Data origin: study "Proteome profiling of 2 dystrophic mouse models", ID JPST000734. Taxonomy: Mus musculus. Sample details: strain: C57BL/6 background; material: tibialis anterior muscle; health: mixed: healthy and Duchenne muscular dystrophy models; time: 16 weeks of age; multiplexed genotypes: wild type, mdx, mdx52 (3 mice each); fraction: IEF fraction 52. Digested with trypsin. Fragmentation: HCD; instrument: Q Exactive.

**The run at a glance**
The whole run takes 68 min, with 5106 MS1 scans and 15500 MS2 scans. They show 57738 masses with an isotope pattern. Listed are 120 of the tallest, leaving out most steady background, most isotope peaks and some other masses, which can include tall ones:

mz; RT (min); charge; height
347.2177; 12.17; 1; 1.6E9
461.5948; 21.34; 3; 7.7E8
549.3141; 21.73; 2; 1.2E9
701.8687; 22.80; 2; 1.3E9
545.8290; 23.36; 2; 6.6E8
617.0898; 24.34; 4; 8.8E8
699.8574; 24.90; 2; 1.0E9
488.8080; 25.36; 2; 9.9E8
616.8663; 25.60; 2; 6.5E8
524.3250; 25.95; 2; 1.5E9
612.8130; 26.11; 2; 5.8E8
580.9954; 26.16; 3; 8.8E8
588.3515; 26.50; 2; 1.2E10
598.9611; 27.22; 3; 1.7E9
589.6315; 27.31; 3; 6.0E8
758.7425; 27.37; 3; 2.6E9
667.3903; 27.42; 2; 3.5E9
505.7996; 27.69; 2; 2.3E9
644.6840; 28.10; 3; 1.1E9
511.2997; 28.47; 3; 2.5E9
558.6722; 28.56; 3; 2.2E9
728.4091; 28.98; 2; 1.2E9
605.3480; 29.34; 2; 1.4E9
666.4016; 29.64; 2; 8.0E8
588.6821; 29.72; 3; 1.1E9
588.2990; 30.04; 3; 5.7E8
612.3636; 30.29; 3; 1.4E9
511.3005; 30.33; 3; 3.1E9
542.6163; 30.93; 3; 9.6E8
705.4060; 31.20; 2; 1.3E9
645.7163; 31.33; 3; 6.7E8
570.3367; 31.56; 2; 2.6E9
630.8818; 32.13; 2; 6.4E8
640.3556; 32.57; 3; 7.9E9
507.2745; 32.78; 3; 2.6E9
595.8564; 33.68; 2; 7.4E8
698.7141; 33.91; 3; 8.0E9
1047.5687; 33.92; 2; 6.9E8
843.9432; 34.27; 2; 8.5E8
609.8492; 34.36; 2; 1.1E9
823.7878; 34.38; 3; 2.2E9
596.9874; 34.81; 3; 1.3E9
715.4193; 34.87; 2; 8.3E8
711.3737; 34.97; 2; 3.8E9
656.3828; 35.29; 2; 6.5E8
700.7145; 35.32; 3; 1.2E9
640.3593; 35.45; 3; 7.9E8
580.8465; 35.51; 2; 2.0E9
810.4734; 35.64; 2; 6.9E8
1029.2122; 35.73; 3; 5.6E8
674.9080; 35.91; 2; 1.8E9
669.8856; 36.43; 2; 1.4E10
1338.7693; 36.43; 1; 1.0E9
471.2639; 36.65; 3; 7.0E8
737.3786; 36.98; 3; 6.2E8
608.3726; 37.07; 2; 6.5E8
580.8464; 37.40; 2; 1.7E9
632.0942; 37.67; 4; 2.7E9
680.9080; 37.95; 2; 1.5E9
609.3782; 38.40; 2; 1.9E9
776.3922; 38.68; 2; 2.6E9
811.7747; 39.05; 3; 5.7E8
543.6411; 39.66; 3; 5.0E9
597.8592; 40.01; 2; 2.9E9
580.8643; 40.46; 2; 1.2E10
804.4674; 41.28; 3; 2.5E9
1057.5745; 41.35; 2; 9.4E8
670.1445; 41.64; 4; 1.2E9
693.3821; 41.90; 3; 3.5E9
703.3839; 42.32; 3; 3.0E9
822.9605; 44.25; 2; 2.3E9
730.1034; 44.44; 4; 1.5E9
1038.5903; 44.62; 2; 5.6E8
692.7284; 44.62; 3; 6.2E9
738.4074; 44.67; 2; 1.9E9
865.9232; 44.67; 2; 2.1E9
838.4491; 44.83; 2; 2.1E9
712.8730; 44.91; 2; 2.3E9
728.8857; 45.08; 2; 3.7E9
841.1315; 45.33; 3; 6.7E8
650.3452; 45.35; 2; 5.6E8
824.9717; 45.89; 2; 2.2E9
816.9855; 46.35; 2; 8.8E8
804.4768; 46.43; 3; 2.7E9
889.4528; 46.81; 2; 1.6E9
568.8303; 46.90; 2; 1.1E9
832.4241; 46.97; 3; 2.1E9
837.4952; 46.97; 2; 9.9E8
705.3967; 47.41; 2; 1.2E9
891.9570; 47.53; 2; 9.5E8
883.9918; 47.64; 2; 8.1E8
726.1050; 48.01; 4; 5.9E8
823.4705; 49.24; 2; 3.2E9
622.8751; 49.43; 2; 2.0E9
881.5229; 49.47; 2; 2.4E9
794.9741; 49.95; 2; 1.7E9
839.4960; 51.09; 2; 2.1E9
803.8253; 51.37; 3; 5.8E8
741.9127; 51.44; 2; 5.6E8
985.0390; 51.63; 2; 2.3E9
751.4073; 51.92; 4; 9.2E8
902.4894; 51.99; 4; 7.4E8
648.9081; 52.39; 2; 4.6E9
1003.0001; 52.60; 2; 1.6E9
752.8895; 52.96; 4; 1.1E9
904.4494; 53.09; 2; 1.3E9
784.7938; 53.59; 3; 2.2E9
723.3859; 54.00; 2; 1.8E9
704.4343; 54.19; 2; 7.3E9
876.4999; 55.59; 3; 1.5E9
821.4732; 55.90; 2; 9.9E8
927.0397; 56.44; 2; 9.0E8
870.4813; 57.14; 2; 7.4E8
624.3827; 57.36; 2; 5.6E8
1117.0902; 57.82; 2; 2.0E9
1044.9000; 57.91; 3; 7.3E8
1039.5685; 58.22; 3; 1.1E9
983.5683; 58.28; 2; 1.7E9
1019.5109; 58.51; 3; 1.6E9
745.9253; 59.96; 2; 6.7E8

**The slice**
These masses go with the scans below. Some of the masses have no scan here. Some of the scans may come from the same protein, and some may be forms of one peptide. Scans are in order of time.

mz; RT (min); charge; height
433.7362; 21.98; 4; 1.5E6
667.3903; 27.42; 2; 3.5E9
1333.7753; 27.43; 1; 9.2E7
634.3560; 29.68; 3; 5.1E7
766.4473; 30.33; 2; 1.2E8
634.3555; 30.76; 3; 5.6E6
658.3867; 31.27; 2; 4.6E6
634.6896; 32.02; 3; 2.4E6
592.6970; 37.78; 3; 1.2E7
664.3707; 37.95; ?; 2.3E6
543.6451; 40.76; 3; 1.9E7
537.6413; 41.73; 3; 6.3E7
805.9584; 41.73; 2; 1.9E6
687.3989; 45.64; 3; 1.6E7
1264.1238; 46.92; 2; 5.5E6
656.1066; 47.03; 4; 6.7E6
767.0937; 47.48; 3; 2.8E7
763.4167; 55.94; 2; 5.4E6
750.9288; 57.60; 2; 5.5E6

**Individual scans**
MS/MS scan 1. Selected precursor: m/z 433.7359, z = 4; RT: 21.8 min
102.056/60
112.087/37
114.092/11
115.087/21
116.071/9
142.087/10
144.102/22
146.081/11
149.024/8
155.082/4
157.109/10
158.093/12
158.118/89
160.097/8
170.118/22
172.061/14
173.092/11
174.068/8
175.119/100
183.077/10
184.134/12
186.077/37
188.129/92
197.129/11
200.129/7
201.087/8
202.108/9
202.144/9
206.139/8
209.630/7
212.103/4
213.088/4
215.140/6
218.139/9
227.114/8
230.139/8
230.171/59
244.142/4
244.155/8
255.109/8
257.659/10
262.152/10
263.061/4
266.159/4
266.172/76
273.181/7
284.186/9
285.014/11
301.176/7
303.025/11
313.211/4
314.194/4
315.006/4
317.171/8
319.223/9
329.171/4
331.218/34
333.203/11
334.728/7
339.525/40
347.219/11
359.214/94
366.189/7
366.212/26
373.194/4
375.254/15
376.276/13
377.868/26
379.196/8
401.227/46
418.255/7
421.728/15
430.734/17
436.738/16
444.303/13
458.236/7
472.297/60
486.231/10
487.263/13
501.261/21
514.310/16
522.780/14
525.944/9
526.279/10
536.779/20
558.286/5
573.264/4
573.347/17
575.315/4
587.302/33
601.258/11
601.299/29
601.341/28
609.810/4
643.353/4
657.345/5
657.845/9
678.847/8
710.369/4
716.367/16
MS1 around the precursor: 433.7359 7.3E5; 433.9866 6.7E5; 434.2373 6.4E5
Possible peptides:
1. [+229.1629]-ELEDREAELSRR 0.99
Source protein: MICOS complex subunit Mic25 (Chchd6, Q91VN4)
Explained peaks: 102.06: immonium E | 112.09: immonium R-NH3 | 157.11: y1-H2O | 158.09: y1-NH3 | 173.09: internal-EA-CO | 175.12: y1 | 183.08: internal-EA-H2O | 201.09: internal-EA | 209.63: y3^2+ | 230.17: tag ion | 244.14: internal-SR | 257.66: y4-NH3^2+ | 266.17: y4^2+ | 313.21: y2-H2O | 314.19: y2-NH3 | 331.22: y2 | 339.53: y8^3+ | 359.21: b1 | 366.21: y6^2+ | 377.87: y9^3+ | 401.23: y3-NH3 | 418.26: y3 | 421.73: y7-H2O^2+ | 430.73: y7^2+ | 436.74: b5^2+ | 444.30: a2 | 472.30: b2 | 486.23: internal-REAE | 501.26: b6^2+ | 514.31: y4-NH3 | 536.78: b7^2+ | 573.35: a3 | 601.30: b8^2+ | 601.34: b3 | 643.35: y5-NH3 | 657.85: b9^2+ | 678.85: y11-NH3^2+ | 716.37: b4

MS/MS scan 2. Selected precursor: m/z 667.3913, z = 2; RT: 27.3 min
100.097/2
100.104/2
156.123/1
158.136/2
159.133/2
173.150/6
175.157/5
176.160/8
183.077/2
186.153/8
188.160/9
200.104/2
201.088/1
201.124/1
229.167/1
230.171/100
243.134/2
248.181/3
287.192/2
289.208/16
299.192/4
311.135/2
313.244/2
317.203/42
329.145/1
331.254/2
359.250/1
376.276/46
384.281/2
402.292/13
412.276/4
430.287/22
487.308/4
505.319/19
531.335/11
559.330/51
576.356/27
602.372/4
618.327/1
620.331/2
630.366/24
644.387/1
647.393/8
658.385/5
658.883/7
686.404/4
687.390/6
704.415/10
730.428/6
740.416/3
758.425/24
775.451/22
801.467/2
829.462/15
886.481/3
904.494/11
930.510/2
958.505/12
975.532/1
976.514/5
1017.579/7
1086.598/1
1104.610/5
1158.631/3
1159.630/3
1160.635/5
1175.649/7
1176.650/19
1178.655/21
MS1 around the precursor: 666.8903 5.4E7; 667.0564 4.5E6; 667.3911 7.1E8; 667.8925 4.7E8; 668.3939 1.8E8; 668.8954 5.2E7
Possible peptides:
1. [+229.1629]-SLEAQAEK[+229.1629] 0.99
Source protein: Tropomyosin alpha-1 chain (Tpm1, P58771) (or a close relative)
Explained peaks: 183.08: internal-EA-H2O | 200.10: internal-AQ | 201.09: internal-EA | 230.17: tag ion | 243.13: internal-LE | 289.21: a1 | 311.14: internal-EAQ-H2O | 317.20: b1 | 329.15: internal-EAQ | 359.25: y1-NH3 | 376.28: y1 | 402.29: a2 | 412.28: b2-H2O | 430.29: b2 | 487.31: y2-H2O | 505.32: y2 | 531.34: a3 | 559.33: b3 | 576.36: y3 | 602.37: a4 | 630.37: b4 | 658.39: p-H2O^2+ | 658.88: p-NH3^2+ | 686.40: y4-H2O | 687.39: y4-NH3 | 704.42: y4 | 730.43: a5 | 740.42: b5-H2O | 758.43: b5 | 775.45: y5 | 801.47: a6 | 829.46: b6 | 886.48: y6-H2O | 904.49: y6 | 930.51: a7 | 958.51: b7 | 1017.58: y7

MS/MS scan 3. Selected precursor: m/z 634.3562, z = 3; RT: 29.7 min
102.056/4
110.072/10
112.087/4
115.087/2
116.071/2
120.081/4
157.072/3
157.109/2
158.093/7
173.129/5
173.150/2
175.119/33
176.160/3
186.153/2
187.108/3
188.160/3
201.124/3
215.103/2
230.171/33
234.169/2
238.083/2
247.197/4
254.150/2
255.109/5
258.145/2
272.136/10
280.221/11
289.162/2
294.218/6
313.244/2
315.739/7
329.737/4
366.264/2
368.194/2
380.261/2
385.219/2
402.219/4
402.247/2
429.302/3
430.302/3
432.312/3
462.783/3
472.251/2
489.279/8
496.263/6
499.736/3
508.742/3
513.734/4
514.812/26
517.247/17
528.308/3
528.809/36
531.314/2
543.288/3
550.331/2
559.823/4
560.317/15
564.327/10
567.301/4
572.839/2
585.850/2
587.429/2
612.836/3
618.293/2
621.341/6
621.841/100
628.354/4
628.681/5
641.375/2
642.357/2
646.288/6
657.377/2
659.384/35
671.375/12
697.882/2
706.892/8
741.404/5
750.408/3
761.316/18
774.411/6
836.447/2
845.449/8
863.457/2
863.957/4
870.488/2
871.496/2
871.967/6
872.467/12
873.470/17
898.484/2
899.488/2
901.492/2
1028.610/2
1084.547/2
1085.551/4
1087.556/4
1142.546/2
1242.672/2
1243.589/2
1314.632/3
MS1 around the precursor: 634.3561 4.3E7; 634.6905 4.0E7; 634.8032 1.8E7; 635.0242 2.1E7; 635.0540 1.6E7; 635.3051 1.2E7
Possible peptides:
1. [+229.1629]-K[+229.1629]ATD[-18.0106]AEADVASLNR 0.75
2. [+229.1629]-K[+229.1629]ATDAE[-18.0106]ADVASLNR 0.10
Positional isomers that this scan does not fully resolve.
Source protein: Tropomyosin alpha-1 chain (Tpm1, P58771) (or a close relative)
Explained peaks, assuming the first: 102.06: immonium E | 112.09: immonium R-NH3 | 157.11: y1-H2O | 158.09: y1-NH3 | 173.13: internal-SL-CO | 175.12: y1 | 187.11: internal-DV-CO | 201.12: internal-SL | 215.10: internal-DV | 230.17: tag ion | 258.15: internal-VAS | 272.14: y2-NH3 | 289.16: y2 | 294.22: b1^2+ | 329.74: b2^2+ | 380.26: b3^2+ | 385.22: y3-NH3 | 402.25: y3 | 472.25: y4-NH3 | 489.28: y4 | 528.81: b6^2+ | 543.29: y5-NH3 | 560.32: y5 | 564.33: b7^2+ | 587.43: b1 | 612.84: b8-H2O^2+ | 621.84: b8^2+ | 628.35: p-H2O^3+ | 628.68: p-NH3^3+ | 641.38: y6-H2O | 642.36: y6-NH3 | 659.38: y6 | 671.38: b9^2+ | 697.88: b10-H2O^2+ | 706.89: b10^2+ | 741.40: b11-H2O^2+ | 750.41: b11^2+ | 774.41: y7 | 845.45: y8 | 1142.55: y11 | 1242.67: b8 | 1243.59: y12 | 1314.63: y13

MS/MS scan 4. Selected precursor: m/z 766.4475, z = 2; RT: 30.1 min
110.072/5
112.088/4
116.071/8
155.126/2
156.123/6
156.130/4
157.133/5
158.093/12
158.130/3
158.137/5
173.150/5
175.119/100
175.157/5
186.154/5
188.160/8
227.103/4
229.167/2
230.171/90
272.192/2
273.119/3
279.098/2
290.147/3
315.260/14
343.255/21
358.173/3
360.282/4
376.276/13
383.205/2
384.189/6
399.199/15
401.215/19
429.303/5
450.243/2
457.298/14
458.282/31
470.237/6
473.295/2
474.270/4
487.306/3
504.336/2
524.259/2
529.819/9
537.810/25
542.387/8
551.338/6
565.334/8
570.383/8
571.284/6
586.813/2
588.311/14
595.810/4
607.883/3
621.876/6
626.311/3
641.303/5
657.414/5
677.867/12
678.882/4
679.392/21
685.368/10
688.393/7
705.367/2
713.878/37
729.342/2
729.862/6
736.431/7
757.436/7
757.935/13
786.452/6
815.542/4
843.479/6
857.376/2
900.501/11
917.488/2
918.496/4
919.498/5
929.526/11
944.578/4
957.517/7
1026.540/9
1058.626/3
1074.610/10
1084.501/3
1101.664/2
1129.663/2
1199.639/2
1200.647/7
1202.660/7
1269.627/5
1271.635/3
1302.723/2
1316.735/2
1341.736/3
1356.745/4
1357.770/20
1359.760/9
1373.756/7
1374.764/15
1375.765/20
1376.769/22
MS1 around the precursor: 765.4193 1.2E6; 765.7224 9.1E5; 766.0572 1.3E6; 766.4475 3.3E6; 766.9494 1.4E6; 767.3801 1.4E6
Possible peptides:
1. [+229.1629]-LDK[+229.1629]ENAIDR 0.50
2. [+229.1629]-LDK[+229.1629]ENALDR 0.50
Mass alone cannot separate the I and L versions.
Source protein: Tropomyosin alpha-1 chain (Tpm1, P58771) (or a close relative)
Explained peaks, assuming the first: 112.09: immonium R-NH3 | 158.09: y1-NH3 | 175.12: y1 | 230.17: tag ion | 273.12: y2-NH3 | 290.15: y2 | 315.26: a1 | 343.26: b1 | 458.28: b2 | 474.27: y4 | 529.82: b5^2+ | 537.81: y7^2+ | 565.33: b6^2+ | 571.28: y5-NH3 | 586.81: y8-NH3^2+ | 588.31: y5 | 621.88: b7^2+ | 679.39: b8^2+ | 757.44: p-H2O^2+ | 757.94: p-NH3^2+ | 815.54: b3 | 944.58: b4 | 1058.63: b5 | 1074.61: y7 | 1101.66: a6 | 1129.66: b6 | 1357.77: b8

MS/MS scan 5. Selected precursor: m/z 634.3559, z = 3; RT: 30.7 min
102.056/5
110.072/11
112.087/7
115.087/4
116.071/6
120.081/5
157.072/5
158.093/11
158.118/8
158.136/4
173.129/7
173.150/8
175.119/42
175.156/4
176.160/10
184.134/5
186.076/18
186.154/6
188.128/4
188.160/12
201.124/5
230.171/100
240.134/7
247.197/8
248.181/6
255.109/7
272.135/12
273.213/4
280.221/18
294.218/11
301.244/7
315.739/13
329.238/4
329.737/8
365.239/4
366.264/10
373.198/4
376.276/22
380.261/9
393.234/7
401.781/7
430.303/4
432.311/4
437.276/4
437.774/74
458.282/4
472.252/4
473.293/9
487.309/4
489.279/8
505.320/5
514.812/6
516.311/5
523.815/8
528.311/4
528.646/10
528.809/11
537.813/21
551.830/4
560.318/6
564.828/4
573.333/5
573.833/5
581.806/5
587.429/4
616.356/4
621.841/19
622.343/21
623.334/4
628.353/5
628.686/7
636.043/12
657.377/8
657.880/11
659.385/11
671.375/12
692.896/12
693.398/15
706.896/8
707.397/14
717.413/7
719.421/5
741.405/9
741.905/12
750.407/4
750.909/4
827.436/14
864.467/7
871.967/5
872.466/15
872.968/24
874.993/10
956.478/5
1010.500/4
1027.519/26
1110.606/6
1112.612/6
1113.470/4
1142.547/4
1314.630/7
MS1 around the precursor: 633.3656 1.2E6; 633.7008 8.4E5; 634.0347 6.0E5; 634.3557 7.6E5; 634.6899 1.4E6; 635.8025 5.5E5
Possible peptides:
1. [+229.1629]-K[+229.1629]ATDAEAD[-18.0106]VASLNR 0.90
Source protein: Tropomyosin alpha-1 chain (Tpm1, P58771) (or a close relative)
Explained peaks: 102.06: immonium E | 112.09: immonium R-NH3 | 158.09: y1-NH3 | 175.12: y1 | 230.17: tag ion | 272.14: y2-NH3 | 294.22: b1^2+ | 329.74: b2^2+ | 380.26: b3^2+ | 437.77: b4^2+ | 472.25: y4-NH3 | 473.29: b5^2+ | 489.28: y4 | 528.81: b6-H2O^2+ | 537.81: b6^2+ | 560.32: y5 | 573.33: b7^2+ | 573.83: b7^2+ M+1 | 587.43: b1 | 621.84: b8^2+ | 622.34: b8^2+ M+1 | 628.35: p-H2O^3+ | 628.69: p-NH3^3+ | 659.39: y6 | 671.38: b9^2+ | 706.90: b10^2+ | 741.41: b11-H2O^2+ | 741.91: b11-H2O^2+ M+1 | 750.41: b11^2+ | 750.91: b11^2+ M+1 | 827.44: y8 | 956.48: y9 | 1010.50: y10-NH3 | 1027.52: y10 | 1142.55: y11 | 1314.63: y13

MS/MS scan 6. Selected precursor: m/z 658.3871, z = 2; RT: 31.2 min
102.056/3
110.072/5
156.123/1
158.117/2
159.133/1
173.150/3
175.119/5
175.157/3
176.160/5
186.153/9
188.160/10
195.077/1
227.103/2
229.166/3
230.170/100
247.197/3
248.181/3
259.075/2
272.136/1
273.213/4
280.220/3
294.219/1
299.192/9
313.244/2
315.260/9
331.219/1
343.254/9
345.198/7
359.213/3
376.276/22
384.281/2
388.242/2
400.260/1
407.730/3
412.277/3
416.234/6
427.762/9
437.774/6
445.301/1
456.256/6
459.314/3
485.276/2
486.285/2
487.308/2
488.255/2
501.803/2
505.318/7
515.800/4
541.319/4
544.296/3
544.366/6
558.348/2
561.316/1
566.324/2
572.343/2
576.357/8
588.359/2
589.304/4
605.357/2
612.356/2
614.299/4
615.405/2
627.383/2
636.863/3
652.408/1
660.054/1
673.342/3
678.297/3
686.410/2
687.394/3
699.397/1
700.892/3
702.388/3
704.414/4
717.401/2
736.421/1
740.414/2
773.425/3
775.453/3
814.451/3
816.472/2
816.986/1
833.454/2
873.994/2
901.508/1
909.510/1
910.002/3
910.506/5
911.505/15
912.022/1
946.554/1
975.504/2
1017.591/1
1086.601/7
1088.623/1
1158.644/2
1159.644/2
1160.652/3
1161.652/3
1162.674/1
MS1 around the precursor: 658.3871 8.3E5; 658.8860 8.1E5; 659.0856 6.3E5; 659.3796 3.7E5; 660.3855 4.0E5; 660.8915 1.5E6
Relative to scan 2, this peptide measures about 18.01 Da lighter. The peaks in common include scan 2's y1, y2, y3, y4 and y5. Shifted by that mass: scan 2's b1 to 299.19, b2 to 412.28, b3 to 541.32, b4 to 612.36, b5 to 740.41.
Possible peptides:
1. [+229.1629]-S[-18.0106]LEAQAEK[+229.1629] 0.90
Source protein: Tropomyosin alpha-1 chain (Tpm1, P58771) (or a close relative)
Explained peaks: 102.06: immonium E | 230.17: tag ion | 299.19: b1 | 376.28: y1 | 384.28: a2 | 412.28: b2 | 487.31: y2-H2O | 505.32: y2 | 541.32: b3 | 558.35: y3-H2O | 576.36: y3 | 612.36: b4 | 686.41: y4-H2O | 687.39: y4-NH3 | 704.41: y4 | 740.41: b5 | 775.45: y5

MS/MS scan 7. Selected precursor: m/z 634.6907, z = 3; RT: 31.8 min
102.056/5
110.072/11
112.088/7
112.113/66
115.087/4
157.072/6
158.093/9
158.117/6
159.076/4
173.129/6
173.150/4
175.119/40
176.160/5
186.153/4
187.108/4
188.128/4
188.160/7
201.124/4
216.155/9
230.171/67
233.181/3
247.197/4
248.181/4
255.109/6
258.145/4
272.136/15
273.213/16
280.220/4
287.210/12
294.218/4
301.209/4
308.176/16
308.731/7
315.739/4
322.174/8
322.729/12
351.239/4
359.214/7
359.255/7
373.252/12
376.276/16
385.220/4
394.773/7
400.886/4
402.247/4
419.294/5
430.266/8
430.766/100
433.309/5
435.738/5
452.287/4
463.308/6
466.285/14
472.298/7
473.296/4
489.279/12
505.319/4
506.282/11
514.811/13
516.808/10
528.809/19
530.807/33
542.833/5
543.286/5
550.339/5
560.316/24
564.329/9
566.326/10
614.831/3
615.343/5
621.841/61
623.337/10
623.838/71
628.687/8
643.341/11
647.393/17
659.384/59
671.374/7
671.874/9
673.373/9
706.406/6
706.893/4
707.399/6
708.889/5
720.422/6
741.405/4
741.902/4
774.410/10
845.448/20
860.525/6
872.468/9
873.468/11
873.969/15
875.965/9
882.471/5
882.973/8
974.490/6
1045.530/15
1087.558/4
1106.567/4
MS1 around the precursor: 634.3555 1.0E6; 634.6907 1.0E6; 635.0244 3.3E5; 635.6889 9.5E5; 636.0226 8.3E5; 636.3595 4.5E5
Possible peptides:
1. [+229.1629]-KLRETAEADVASLNR 0.90
2. K[+229.1629]LRETAEADVASLNR 0.05
Positional isomers that this scan does not fully resolve.
Source protein: a variant or close relative of Tropomyosin alpha-1 chain (Tpm1, P58771)
Explained peaks, assuming the first: 102.06: immonium E | 112.09: immonium R-NH3 | 158.09: y1-NH3 | 175.12: y1 | 230.17: tag ion | 258.15: internal-VAS | 272.14: y2-NH3 | 385.22: y3-NH3 | 402.25: y3 | 489.28: y4 | 543.29: y5-NH3 | 560.32: y5 | 628.69: p-H2O^3+ | 659.38: y6 | 671.87: b10^2+ | 707.40: b11^2+ | 774.41: y7 | 845.45: y8 | 974.49: y9 | 1045.53: y10

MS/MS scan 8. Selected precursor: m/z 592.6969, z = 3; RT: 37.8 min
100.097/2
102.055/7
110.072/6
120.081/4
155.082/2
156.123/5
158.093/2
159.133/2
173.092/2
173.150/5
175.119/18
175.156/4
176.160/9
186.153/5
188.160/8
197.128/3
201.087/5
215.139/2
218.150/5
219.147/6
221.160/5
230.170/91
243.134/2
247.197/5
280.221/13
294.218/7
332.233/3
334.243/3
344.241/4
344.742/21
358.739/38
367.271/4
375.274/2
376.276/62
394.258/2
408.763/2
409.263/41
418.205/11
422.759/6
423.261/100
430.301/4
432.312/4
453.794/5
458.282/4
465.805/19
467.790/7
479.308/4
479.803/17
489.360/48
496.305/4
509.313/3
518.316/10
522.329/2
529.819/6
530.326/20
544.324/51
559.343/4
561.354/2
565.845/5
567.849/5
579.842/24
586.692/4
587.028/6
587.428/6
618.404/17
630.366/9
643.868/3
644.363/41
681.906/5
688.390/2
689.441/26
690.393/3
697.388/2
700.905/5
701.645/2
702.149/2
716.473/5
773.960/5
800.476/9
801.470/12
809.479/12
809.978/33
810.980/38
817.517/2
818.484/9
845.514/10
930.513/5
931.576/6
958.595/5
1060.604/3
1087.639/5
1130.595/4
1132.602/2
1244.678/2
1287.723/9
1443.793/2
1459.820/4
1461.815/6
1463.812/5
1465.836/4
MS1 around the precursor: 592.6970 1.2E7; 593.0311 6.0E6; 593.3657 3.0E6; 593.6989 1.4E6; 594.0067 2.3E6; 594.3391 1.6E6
Possible peptides:
1. [+229.1629]-K[+229.1629]EEIEAEIK[+229.1629] 0.99
Source protein: 26S proteasome non-ATPase regulatory subunit 9 (Psmd9, Q9CR00)
Explained peaks: 102.06: immonium E | 173.09: internal-EA-CO | 201.09: internal-EA | 215.14: internal-EI-CO | 230.17: tag ion | 243.13: internal-EI | 294.22: b1^2+ | 358.74: b2^2+ | 376.28: y1 | 423.26: b3^2+ | 479.80: b4^2+ | 489.36: y2 | 544.32: b5^2+ | 579.84: b6^2+ | 586.69: p-H2O^3+ | 587.03: p-H2O^3+ M+1 | 587.43: b1 | 618.40: y3 | 644.36: b7^2+ | 689.44: y4 | 700.91: b8^2+ | 716.47: b2 | 800.48: y5-H2O | 817.52: a3 | 818.48: y5 | 845.51: b3 | 931.58: y6 | 958.60: b4 | 1060.60: y7 | 1087.64: b5 | 1287.72: b7

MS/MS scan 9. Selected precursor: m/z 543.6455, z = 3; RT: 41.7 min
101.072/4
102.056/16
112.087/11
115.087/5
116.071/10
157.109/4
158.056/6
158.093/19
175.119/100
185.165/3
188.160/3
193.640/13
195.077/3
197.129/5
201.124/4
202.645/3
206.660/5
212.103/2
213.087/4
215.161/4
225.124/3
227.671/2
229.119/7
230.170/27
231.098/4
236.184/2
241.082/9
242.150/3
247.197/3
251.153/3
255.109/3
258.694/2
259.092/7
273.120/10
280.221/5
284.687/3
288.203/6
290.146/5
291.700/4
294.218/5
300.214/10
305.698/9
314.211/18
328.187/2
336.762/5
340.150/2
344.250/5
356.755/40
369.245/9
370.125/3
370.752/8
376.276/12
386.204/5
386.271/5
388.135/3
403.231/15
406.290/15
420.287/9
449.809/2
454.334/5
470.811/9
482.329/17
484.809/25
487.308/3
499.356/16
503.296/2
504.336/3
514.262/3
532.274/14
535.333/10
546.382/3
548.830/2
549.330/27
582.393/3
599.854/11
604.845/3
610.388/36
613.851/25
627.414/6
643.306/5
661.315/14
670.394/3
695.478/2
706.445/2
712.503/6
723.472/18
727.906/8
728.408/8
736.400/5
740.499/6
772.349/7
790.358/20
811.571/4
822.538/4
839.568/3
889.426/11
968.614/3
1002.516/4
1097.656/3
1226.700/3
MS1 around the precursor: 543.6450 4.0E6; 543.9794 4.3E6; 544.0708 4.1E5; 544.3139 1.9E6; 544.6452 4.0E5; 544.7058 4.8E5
Possible peptides:
1. [+229.1629]-RIQLVEEELDR 0.99
Source protein: Tropomyosin alpha-1 chain (Tpm1, P58771) (or a close relative)
Explained peaks: 101.07: immonium Q | 102.06: immonium E | 112.09: immonium R-NH3 | 157.11: y1-H2O | 158.09: y1-NH3 | 175.12: y1 | 193.64: b1^2+ | 201.12: internal-VE-CO | 229.12: internal-VE | 230.17: tag ion | 231.10: internal-EE-CO | 241.08: internal-EE-H2O | 242.15: internal-IQ | 259.09: internal-EE | 273.12: y2-NH3 | 290.15: y2 | 305.70: b3-NH3^2+ | 314.21: b3^2+ | 370.13: internal-EEE-H2O | 370.75: b4^2+ | 386.20: y3-NH3 | 386.27: b1 | 388.14: internal-EEE | 403.23: y3 | 420.29: b5^2+ | 482.33: b2-NH3 | 484.81: b6^2+ | 499.36: b2 | 514.26: y4-H2O | 532.27: y4 | 549.33: b7^2+ | 604.85: b8-H2O^2+ | 610.39: b3-NH3 | 613.85: b8^2+ | 627.41: b3 | 643.31: y5-H2O | 661.32: y5 | 670.39: b9^2+ | 712.50: a4 | 723.47: b4-NH3 | 727.91: b10^2+ | 728.41: b10^2+ M+1 | 740.50: b4 | 772.35: y6-H2O | 790.36: y6 | 811.57: a5 | 822.54: b5-NH3 | 839.57: b5 | 889.43: y7 | 968.61: b6 | 1002.52: y8 | 1097.66: b7 | 1226.70: b8

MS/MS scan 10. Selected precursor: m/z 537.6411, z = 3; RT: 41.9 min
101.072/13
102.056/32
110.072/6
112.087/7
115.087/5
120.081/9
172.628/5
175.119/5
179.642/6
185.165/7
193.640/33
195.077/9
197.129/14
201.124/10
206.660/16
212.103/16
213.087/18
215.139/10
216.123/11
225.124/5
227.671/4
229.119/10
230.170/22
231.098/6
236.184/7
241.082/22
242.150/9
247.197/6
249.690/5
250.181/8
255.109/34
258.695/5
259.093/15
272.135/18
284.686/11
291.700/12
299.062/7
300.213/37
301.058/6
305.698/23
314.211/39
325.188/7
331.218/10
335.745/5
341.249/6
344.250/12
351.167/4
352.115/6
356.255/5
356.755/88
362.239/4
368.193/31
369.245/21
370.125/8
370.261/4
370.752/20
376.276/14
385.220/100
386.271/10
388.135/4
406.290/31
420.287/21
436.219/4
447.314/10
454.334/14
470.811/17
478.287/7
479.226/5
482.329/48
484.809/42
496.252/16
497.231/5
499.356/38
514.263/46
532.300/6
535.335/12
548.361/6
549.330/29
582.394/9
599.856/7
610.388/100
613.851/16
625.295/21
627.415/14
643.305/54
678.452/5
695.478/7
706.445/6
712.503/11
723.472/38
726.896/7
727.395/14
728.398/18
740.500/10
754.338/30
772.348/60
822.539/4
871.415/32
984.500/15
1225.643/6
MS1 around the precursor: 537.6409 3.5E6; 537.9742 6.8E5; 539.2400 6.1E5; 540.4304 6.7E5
Compared with scan 9, the neutral mass is about 18.01 Da lighter. The peaks in common include that scan's b3^2+, b4, b4^2+, b5^2+, b6^2+, b7^2+, b8^2+ and y1. Moved by the same mass: that scan's y2 to 272.14, y3 to 385.22, y4 to 514.26, y5 to 643.31, y6 to 772.35.
Possible peptides:
1. [+229.1629]-RIQLVEEELD[-18.0106]R 0.90
Source protein: Tropomyosin alpha-1 chain (Tpm1, P58771) (or a close relative)
Explained peaks: 101.07: immonium Q | 102.06: immonium E | 112.09: immonium R-NH3 | 175.12: y1 | 193.64: b1^2+ | 201.12: internal-VE-CO | 229.12: internal-VE | 230.17: tag ion | 231.10: internal-EE-CO | 241.08: internal-EE-H2O | 242.15: internal-IQ | 250.18: b2^2+ | 255.11: y2-NH3 | 259.09: internal-EE | 272.14: y2 | 305.70: b3-NH3^2+ | 314.21: b3^2+ | 362.24: b4-NH3^2+ | 368.19: y3-NH3 | 370.13: internal-EEE-H2O | 370.75: b4^2+ | 385.22: y3 | 386.27: b1 | 388.14: internal-EEE | 420.29: b5^2+ | 482.33: b2-NH3 | 484.81: b6^2+ | 496.25: y4-H2O | 497.23: y4-NH3 | 499.36: b2 | 514.26: y4 | 549.33: b7^2+ | 610.39: b3-NH3 | 613.85: b8^2+ | 625.30: y5-H2O | 627.42: b3 | 643.31: y5 | 712.50: a4 | 723.47: b4-NH3 | 740.50: b4 | 754.34: y6-H2O | 772.35: y6 | 822.54: b5-NH3 | 871.42: y7 | 984.50: y8 | 1225.64: y10

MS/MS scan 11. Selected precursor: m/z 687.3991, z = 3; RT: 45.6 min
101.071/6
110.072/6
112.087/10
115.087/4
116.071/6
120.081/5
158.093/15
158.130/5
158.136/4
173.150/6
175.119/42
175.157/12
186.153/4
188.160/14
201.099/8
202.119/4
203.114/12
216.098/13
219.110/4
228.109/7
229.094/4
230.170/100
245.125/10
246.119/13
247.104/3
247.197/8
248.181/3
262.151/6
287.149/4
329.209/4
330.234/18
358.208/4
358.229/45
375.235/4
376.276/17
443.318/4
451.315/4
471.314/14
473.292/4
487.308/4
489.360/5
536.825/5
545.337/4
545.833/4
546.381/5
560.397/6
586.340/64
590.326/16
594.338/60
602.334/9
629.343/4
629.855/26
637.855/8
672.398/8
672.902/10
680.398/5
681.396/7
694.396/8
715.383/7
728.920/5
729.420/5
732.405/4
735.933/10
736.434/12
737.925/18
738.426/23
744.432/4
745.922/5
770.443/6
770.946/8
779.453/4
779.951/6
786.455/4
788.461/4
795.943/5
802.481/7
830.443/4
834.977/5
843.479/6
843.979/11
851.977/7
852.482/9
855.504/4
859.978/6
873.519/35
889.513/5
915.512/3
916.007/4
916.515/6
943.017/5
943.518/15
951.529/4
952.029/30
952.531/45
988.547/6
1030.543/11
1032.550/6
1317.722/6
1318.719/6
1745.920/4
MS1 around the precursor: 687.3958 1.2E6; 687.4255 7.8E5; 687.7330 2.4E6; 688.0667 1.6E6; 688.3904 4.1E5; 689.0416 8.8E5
Possible peptides:
1. [+229.1629]-QLDEK[+229.1629]DALVSQLSR 0.99
Source protein: Myosin-8 (Myh8, P13542)
Explained peaks: 101.07: immonium Q | 112.09: immonium R-NH3 | 158.09: y1-NH3 | 175.12: y1 | 216.10: internal-SQ | 230.17: tag ion | 245.13: y2-NH3 | 262.15: y2 | 330.23: a1 | 358.21: y3-NH3 | 358.23: b1 | 375.24: y3 | 443.32: a2 | 471.31: b2 | 473.29: internal-K[+229.1629]D | 487.31: internal-EK[+229.1629] | 536.83: b5^2+ | 586.34: b3 | 590.33: y5 | 594.34: b6^2+ | 602.33: internal-DEK[+229.1629] | 629.86: b7^2+ | 681.40: p-H2O^3+ | 715.38: b4 | 728.92: y11-H2O^2+ | 729.42: y11-NH3^2+ | 735.93: b9^2+ | 736.43: b9^2+ M+1 | 737.93: y11^2+ | 738.43: y11^2+ M+1 | 770.44: b10-H2O^2+ | 770.95: b10-H2O^2+ M+1 | 779.45: b10^2+ | 779.95: b10^2+ M+1 | 802.48: y7 | 843.48: b11^2+ | 843.98: b11^2+ M+1 | 851.98: y13^2+ | 852.48: y13^2+ M+1 | 855.50: y8-H2O | 873.52: y8 | 988.55: y9

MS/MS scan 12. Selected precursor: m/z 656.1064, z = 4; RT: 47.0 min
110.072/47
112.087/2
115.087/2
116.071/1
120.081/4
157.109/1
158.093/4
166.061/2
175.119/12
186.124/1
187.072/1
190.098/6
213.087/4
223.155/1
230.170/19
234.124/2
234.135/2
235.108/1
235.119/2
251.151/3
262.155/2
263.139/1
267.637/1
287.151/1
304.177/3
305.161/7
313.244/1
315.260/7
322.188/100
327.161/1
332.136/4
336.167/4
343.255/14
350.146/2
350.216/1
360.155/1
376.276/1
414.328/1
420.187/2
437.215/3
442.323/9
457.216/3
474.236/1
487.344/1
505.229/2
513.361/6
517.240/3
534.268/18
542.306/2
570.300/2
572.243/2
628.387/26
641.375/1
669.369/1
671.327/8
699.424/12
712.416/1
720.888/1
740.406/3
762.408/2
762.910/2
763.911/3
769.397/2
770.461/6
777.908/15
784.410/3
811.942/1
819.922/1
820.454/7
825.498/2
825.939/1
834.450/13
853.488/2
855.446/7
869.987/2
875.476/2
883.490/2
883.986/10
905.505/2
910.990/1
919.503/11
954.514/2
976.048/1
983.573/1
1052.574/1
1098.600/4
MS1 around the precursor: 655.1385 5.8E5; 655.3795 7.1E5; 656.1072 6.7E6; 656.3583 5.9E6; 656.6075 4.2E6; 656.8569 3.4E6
Possible peptides:
1. [+229.1629]-IVADAANVDGRENLVAIHPDFR 0.99
Source protein: von Willebrand factor A domain-containing protein 8 (Vwa8, Q8CC88)
Explained peaks: 110.07: immonium H | 112.09: immonium R-NH3 | 120.08: immonium F | 157.11: y1-H2O | 158.09: y1-NH3 | 175.12: y1 | 187.07: internal-AD | 213.09: internal-PD | 223.16: internal-IH-CO | 230.17: tag ion | 235.12: internal-HP | 251.15: internal-IH | 267.64: y4^2+ | 304.18: y2-H2O | 305.16: y2-NH3 | 315.26: a1 | 322.19: y2 | 327.16: y5-H2O^2+ | 336.17: y5^2+ | 343.26: b1 | 350.15: internal-HPD | 360.16: internal-PDF | 414.33: a2 | 420.19: y3-NH3 | 437.22: y3 | 442.32: b2 | 457.22: internal-GREN | 513.36: b3 | 517.24: y4-NH3 | 534.27: y4 | 628.39: b4 | 671.33: y5 | 699.42: b5 | 720.89: b12^2+ | 762.41: y13^2+ | 762.91: y13^2+ M+1 | 769.40: b13-NH3^2+ | 770.46: b6 | 777.91: b13^2+ | 784.41: y6 | 819.92: y14^2+ | 825.94: b14-NH3^2+ | 834.45: b14^2+ | 855.45: y7 | 875.48: b15-NH3^2+ | 883.99: b15^2+ | 910.99: b16-NH3^2+ | 919.50: b16^2+ | 954.51: y8 | 976.05: b17^2+ | 983.57: b8 | 1098.60: b9

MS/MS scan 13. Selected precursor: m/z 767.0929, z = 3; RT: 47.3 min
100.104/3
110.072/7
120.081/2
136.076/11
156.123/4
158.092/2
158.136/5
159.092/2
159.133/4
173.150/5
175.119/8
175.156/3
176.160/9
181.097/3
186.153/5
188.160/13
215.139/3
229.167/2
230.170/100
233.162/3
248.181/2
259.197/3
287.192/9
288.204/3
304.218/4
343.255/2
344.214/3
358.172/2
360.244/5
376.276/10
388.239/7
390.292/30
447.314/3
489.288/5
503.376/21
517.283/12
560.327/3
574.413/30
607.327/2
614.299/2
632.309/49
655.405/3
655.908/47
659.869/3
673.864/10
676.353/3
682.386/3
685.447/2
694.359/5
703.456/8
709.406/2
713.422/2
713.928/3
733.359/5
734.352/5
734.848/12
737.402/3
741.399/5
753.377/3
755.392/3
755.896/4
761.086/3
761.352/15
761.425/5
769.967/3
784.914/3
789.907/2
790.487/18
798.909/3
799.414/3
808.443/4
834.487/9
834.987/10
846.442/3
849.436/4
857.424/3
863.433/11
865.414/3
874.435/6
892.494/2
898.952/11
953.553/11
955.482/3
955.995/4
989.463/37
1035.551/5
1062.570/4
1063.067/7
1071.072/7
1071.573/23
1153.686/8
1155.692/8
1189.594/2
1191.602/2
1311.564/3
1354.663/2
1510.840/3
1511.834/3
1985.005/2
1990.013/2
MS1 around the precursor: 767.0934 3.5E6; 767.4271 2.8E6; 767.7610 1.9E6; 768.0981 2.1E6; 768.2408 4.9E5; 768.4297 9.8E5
Possible peptides: no confident match

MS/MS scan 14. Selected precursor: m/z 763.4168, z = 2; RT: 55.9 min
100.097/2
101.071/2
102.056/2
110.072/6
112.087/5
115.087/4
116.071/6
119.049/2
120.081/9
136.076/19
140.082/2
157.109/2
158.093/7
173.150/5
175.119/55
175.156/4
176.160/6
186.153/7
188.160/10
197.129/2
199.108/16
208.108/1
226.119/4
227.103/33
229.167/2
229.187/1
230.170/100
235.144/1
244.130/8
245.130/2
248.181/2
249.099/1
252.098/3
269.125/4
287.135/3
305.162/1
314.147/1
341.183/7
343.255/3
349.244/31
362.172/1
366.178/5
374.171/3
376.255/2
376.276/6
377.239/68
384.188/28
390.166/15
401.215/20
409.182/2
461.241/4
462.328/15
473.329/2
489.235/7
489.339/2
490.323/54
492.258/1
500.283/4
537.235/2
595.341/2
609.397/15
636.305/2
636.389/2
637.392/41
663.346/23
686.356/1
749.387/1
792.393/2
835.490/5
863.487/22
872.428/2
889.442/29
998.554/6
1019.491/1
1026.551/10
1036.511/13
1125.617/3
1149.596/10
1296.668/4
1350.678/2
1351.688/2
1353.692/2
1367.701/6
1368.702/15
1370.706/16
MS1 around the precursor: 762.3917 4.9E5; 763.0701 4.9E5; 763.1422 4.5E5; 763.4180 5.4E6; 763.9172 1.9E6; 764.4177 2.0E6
Possible peptides:
1. [+229.1629]-FLFPEYVPER 0.99
Source protein: Nitric oxide-associated protein 1 (Noa1, Q9JJG9)
Explained peaks: 102.06: immonium E | 112.09: immonium R-NH3 | 120.08: immonium F | 136.08: immonium Y | 157.11: y1-H2O | 158.09: y1-NH3 | 175.12: y1 | 197.13: internal-VP | 199.11: internal-PE-CO | 227.10: internal-PE | 230.17: tag ion | 245.13: internal-FP | 287.14: y2-NH3 | 349.24: a1 | 374.17: internal-FPE | 377.24: b1 | 384.19: y3-NH3 | 390.17: internal-PEY | 401.22: y3 | 462.33: a2 | 489.24: internal-PEYV | 490.32: b2 | 500.28: y4 | 537.24: internal-FPEY | 609.40: a3 | 637.39: b3 | 663.35: y5 | 792.39: y6 | 835.49: a5 | 863.49: b5 | 889.44: y7 | 998.55: a6 | 1019.49: y8-NH3 | 1026.55: b6 | 1036.51: y8 | 1125.62: b7 | 1149.60: y9

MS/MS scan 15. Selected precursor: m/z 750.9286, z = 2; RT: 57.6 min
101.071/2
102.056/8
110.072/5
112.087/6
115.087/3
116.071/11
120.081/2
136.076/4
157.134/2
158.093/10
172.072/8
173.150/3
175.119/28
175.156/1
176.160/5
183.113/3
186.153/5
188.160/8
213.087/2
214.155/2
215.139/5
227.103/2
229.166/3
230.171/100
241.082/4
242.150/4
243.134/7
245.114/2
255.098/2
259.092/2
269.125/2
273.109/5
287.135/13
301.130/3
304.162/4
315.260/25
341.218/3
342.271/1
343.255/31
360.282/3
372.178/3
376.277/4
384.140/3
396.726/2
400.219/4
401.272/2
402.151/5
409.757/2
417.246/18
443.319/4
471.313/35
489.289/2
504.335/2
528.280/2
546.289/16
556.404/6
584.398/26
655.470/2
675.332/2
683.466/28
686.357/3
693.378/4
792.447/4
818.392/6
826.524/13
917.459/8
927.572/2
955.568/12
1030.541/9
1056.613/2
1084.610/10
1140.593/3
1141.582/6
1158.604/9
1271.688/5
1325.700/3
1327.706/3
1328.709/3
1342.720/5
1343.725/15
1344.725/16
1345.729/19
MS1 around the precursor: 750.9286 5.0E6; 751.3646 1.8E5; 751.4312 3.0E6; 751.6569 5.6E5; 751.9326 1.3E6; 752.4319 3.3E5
Possible peptides: not identified

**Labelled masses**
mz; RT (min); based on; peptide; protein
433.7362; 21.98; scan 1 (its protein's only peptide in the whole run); [+229.1629]-ELEDREAELSRR; Chchd6 (rests on one peptide)
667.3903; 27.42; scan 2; [+229.1629]-SLEAQAEK[+229.1629]; Tpm1 (or a close relative)
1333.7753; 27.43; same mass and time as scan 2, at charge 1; [+229.1629]-SLEAQAEK[+229.1629]; Tpm1 (or a close relative)
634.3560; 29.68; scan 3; [+229.1629]-K[+229.1629]ATD[-18.0106]AEADVASLNR (site uncertain); Tpm1 (or a close relative)
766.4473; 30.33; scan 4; [+229.1629]-LDK[+229.1629]ENAIDR (I or L uncertain); Tpm1 (or a close relative)
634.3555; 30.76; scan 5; [+229.1629]-K[+229.1629]ATDAEAD[-18.0106]VASLNR; Tpm1 (or a close relative)
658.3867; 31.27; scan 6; [+229.1629]-S[-18.0106]LEAQAEK[+229.1629]; Tpm1 (or a close relative)
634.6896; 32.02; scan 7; [+229.1629]-KLRETAEADVASLNR (site uncertain); a variant or close relative of Tpm1
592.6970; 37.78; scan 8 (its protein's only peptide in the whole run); [+229.1629]-K[+229.1629]EEIEAEIK[+229.1629]; Psmd9 (rests on one peptide)
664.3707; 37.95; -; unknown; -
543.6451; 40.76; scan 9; [+229.1629]-RIQLVEEELDR; Tpm1 (or a close relative)
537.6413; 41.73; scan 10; [+229.1629]-RIQLVEEELD[-18.0106]R; Tpm1 (or a close relative)
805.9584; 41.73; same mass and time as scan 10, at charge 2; [+229.1629]-RIQLVEEELD[-18.0106]R; Tpm1 (or a close relative)
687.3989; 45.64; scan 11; [+229.1629]-QLDEK[+229.1629]DALVSQLSR; Myh8
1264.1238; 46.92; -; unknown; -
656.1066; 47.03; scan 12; [+229.1629]-IVADAANVDGRENLVAIHPDFR; Vwa8
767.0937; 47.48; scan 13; unknown; -
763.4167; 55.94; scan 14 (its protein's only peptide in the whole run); [+229.1629]-FLFPEYVPER; Noa1 (rests on one peptide)
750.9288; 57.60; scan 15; unknown; -

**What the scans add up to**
- Scans 2, 3, 4, 5, 6, 7, 9 and 10: 5 peptides of Tropomyosin alpha-1 chain (Tpm1, P58771) or of its close relatives.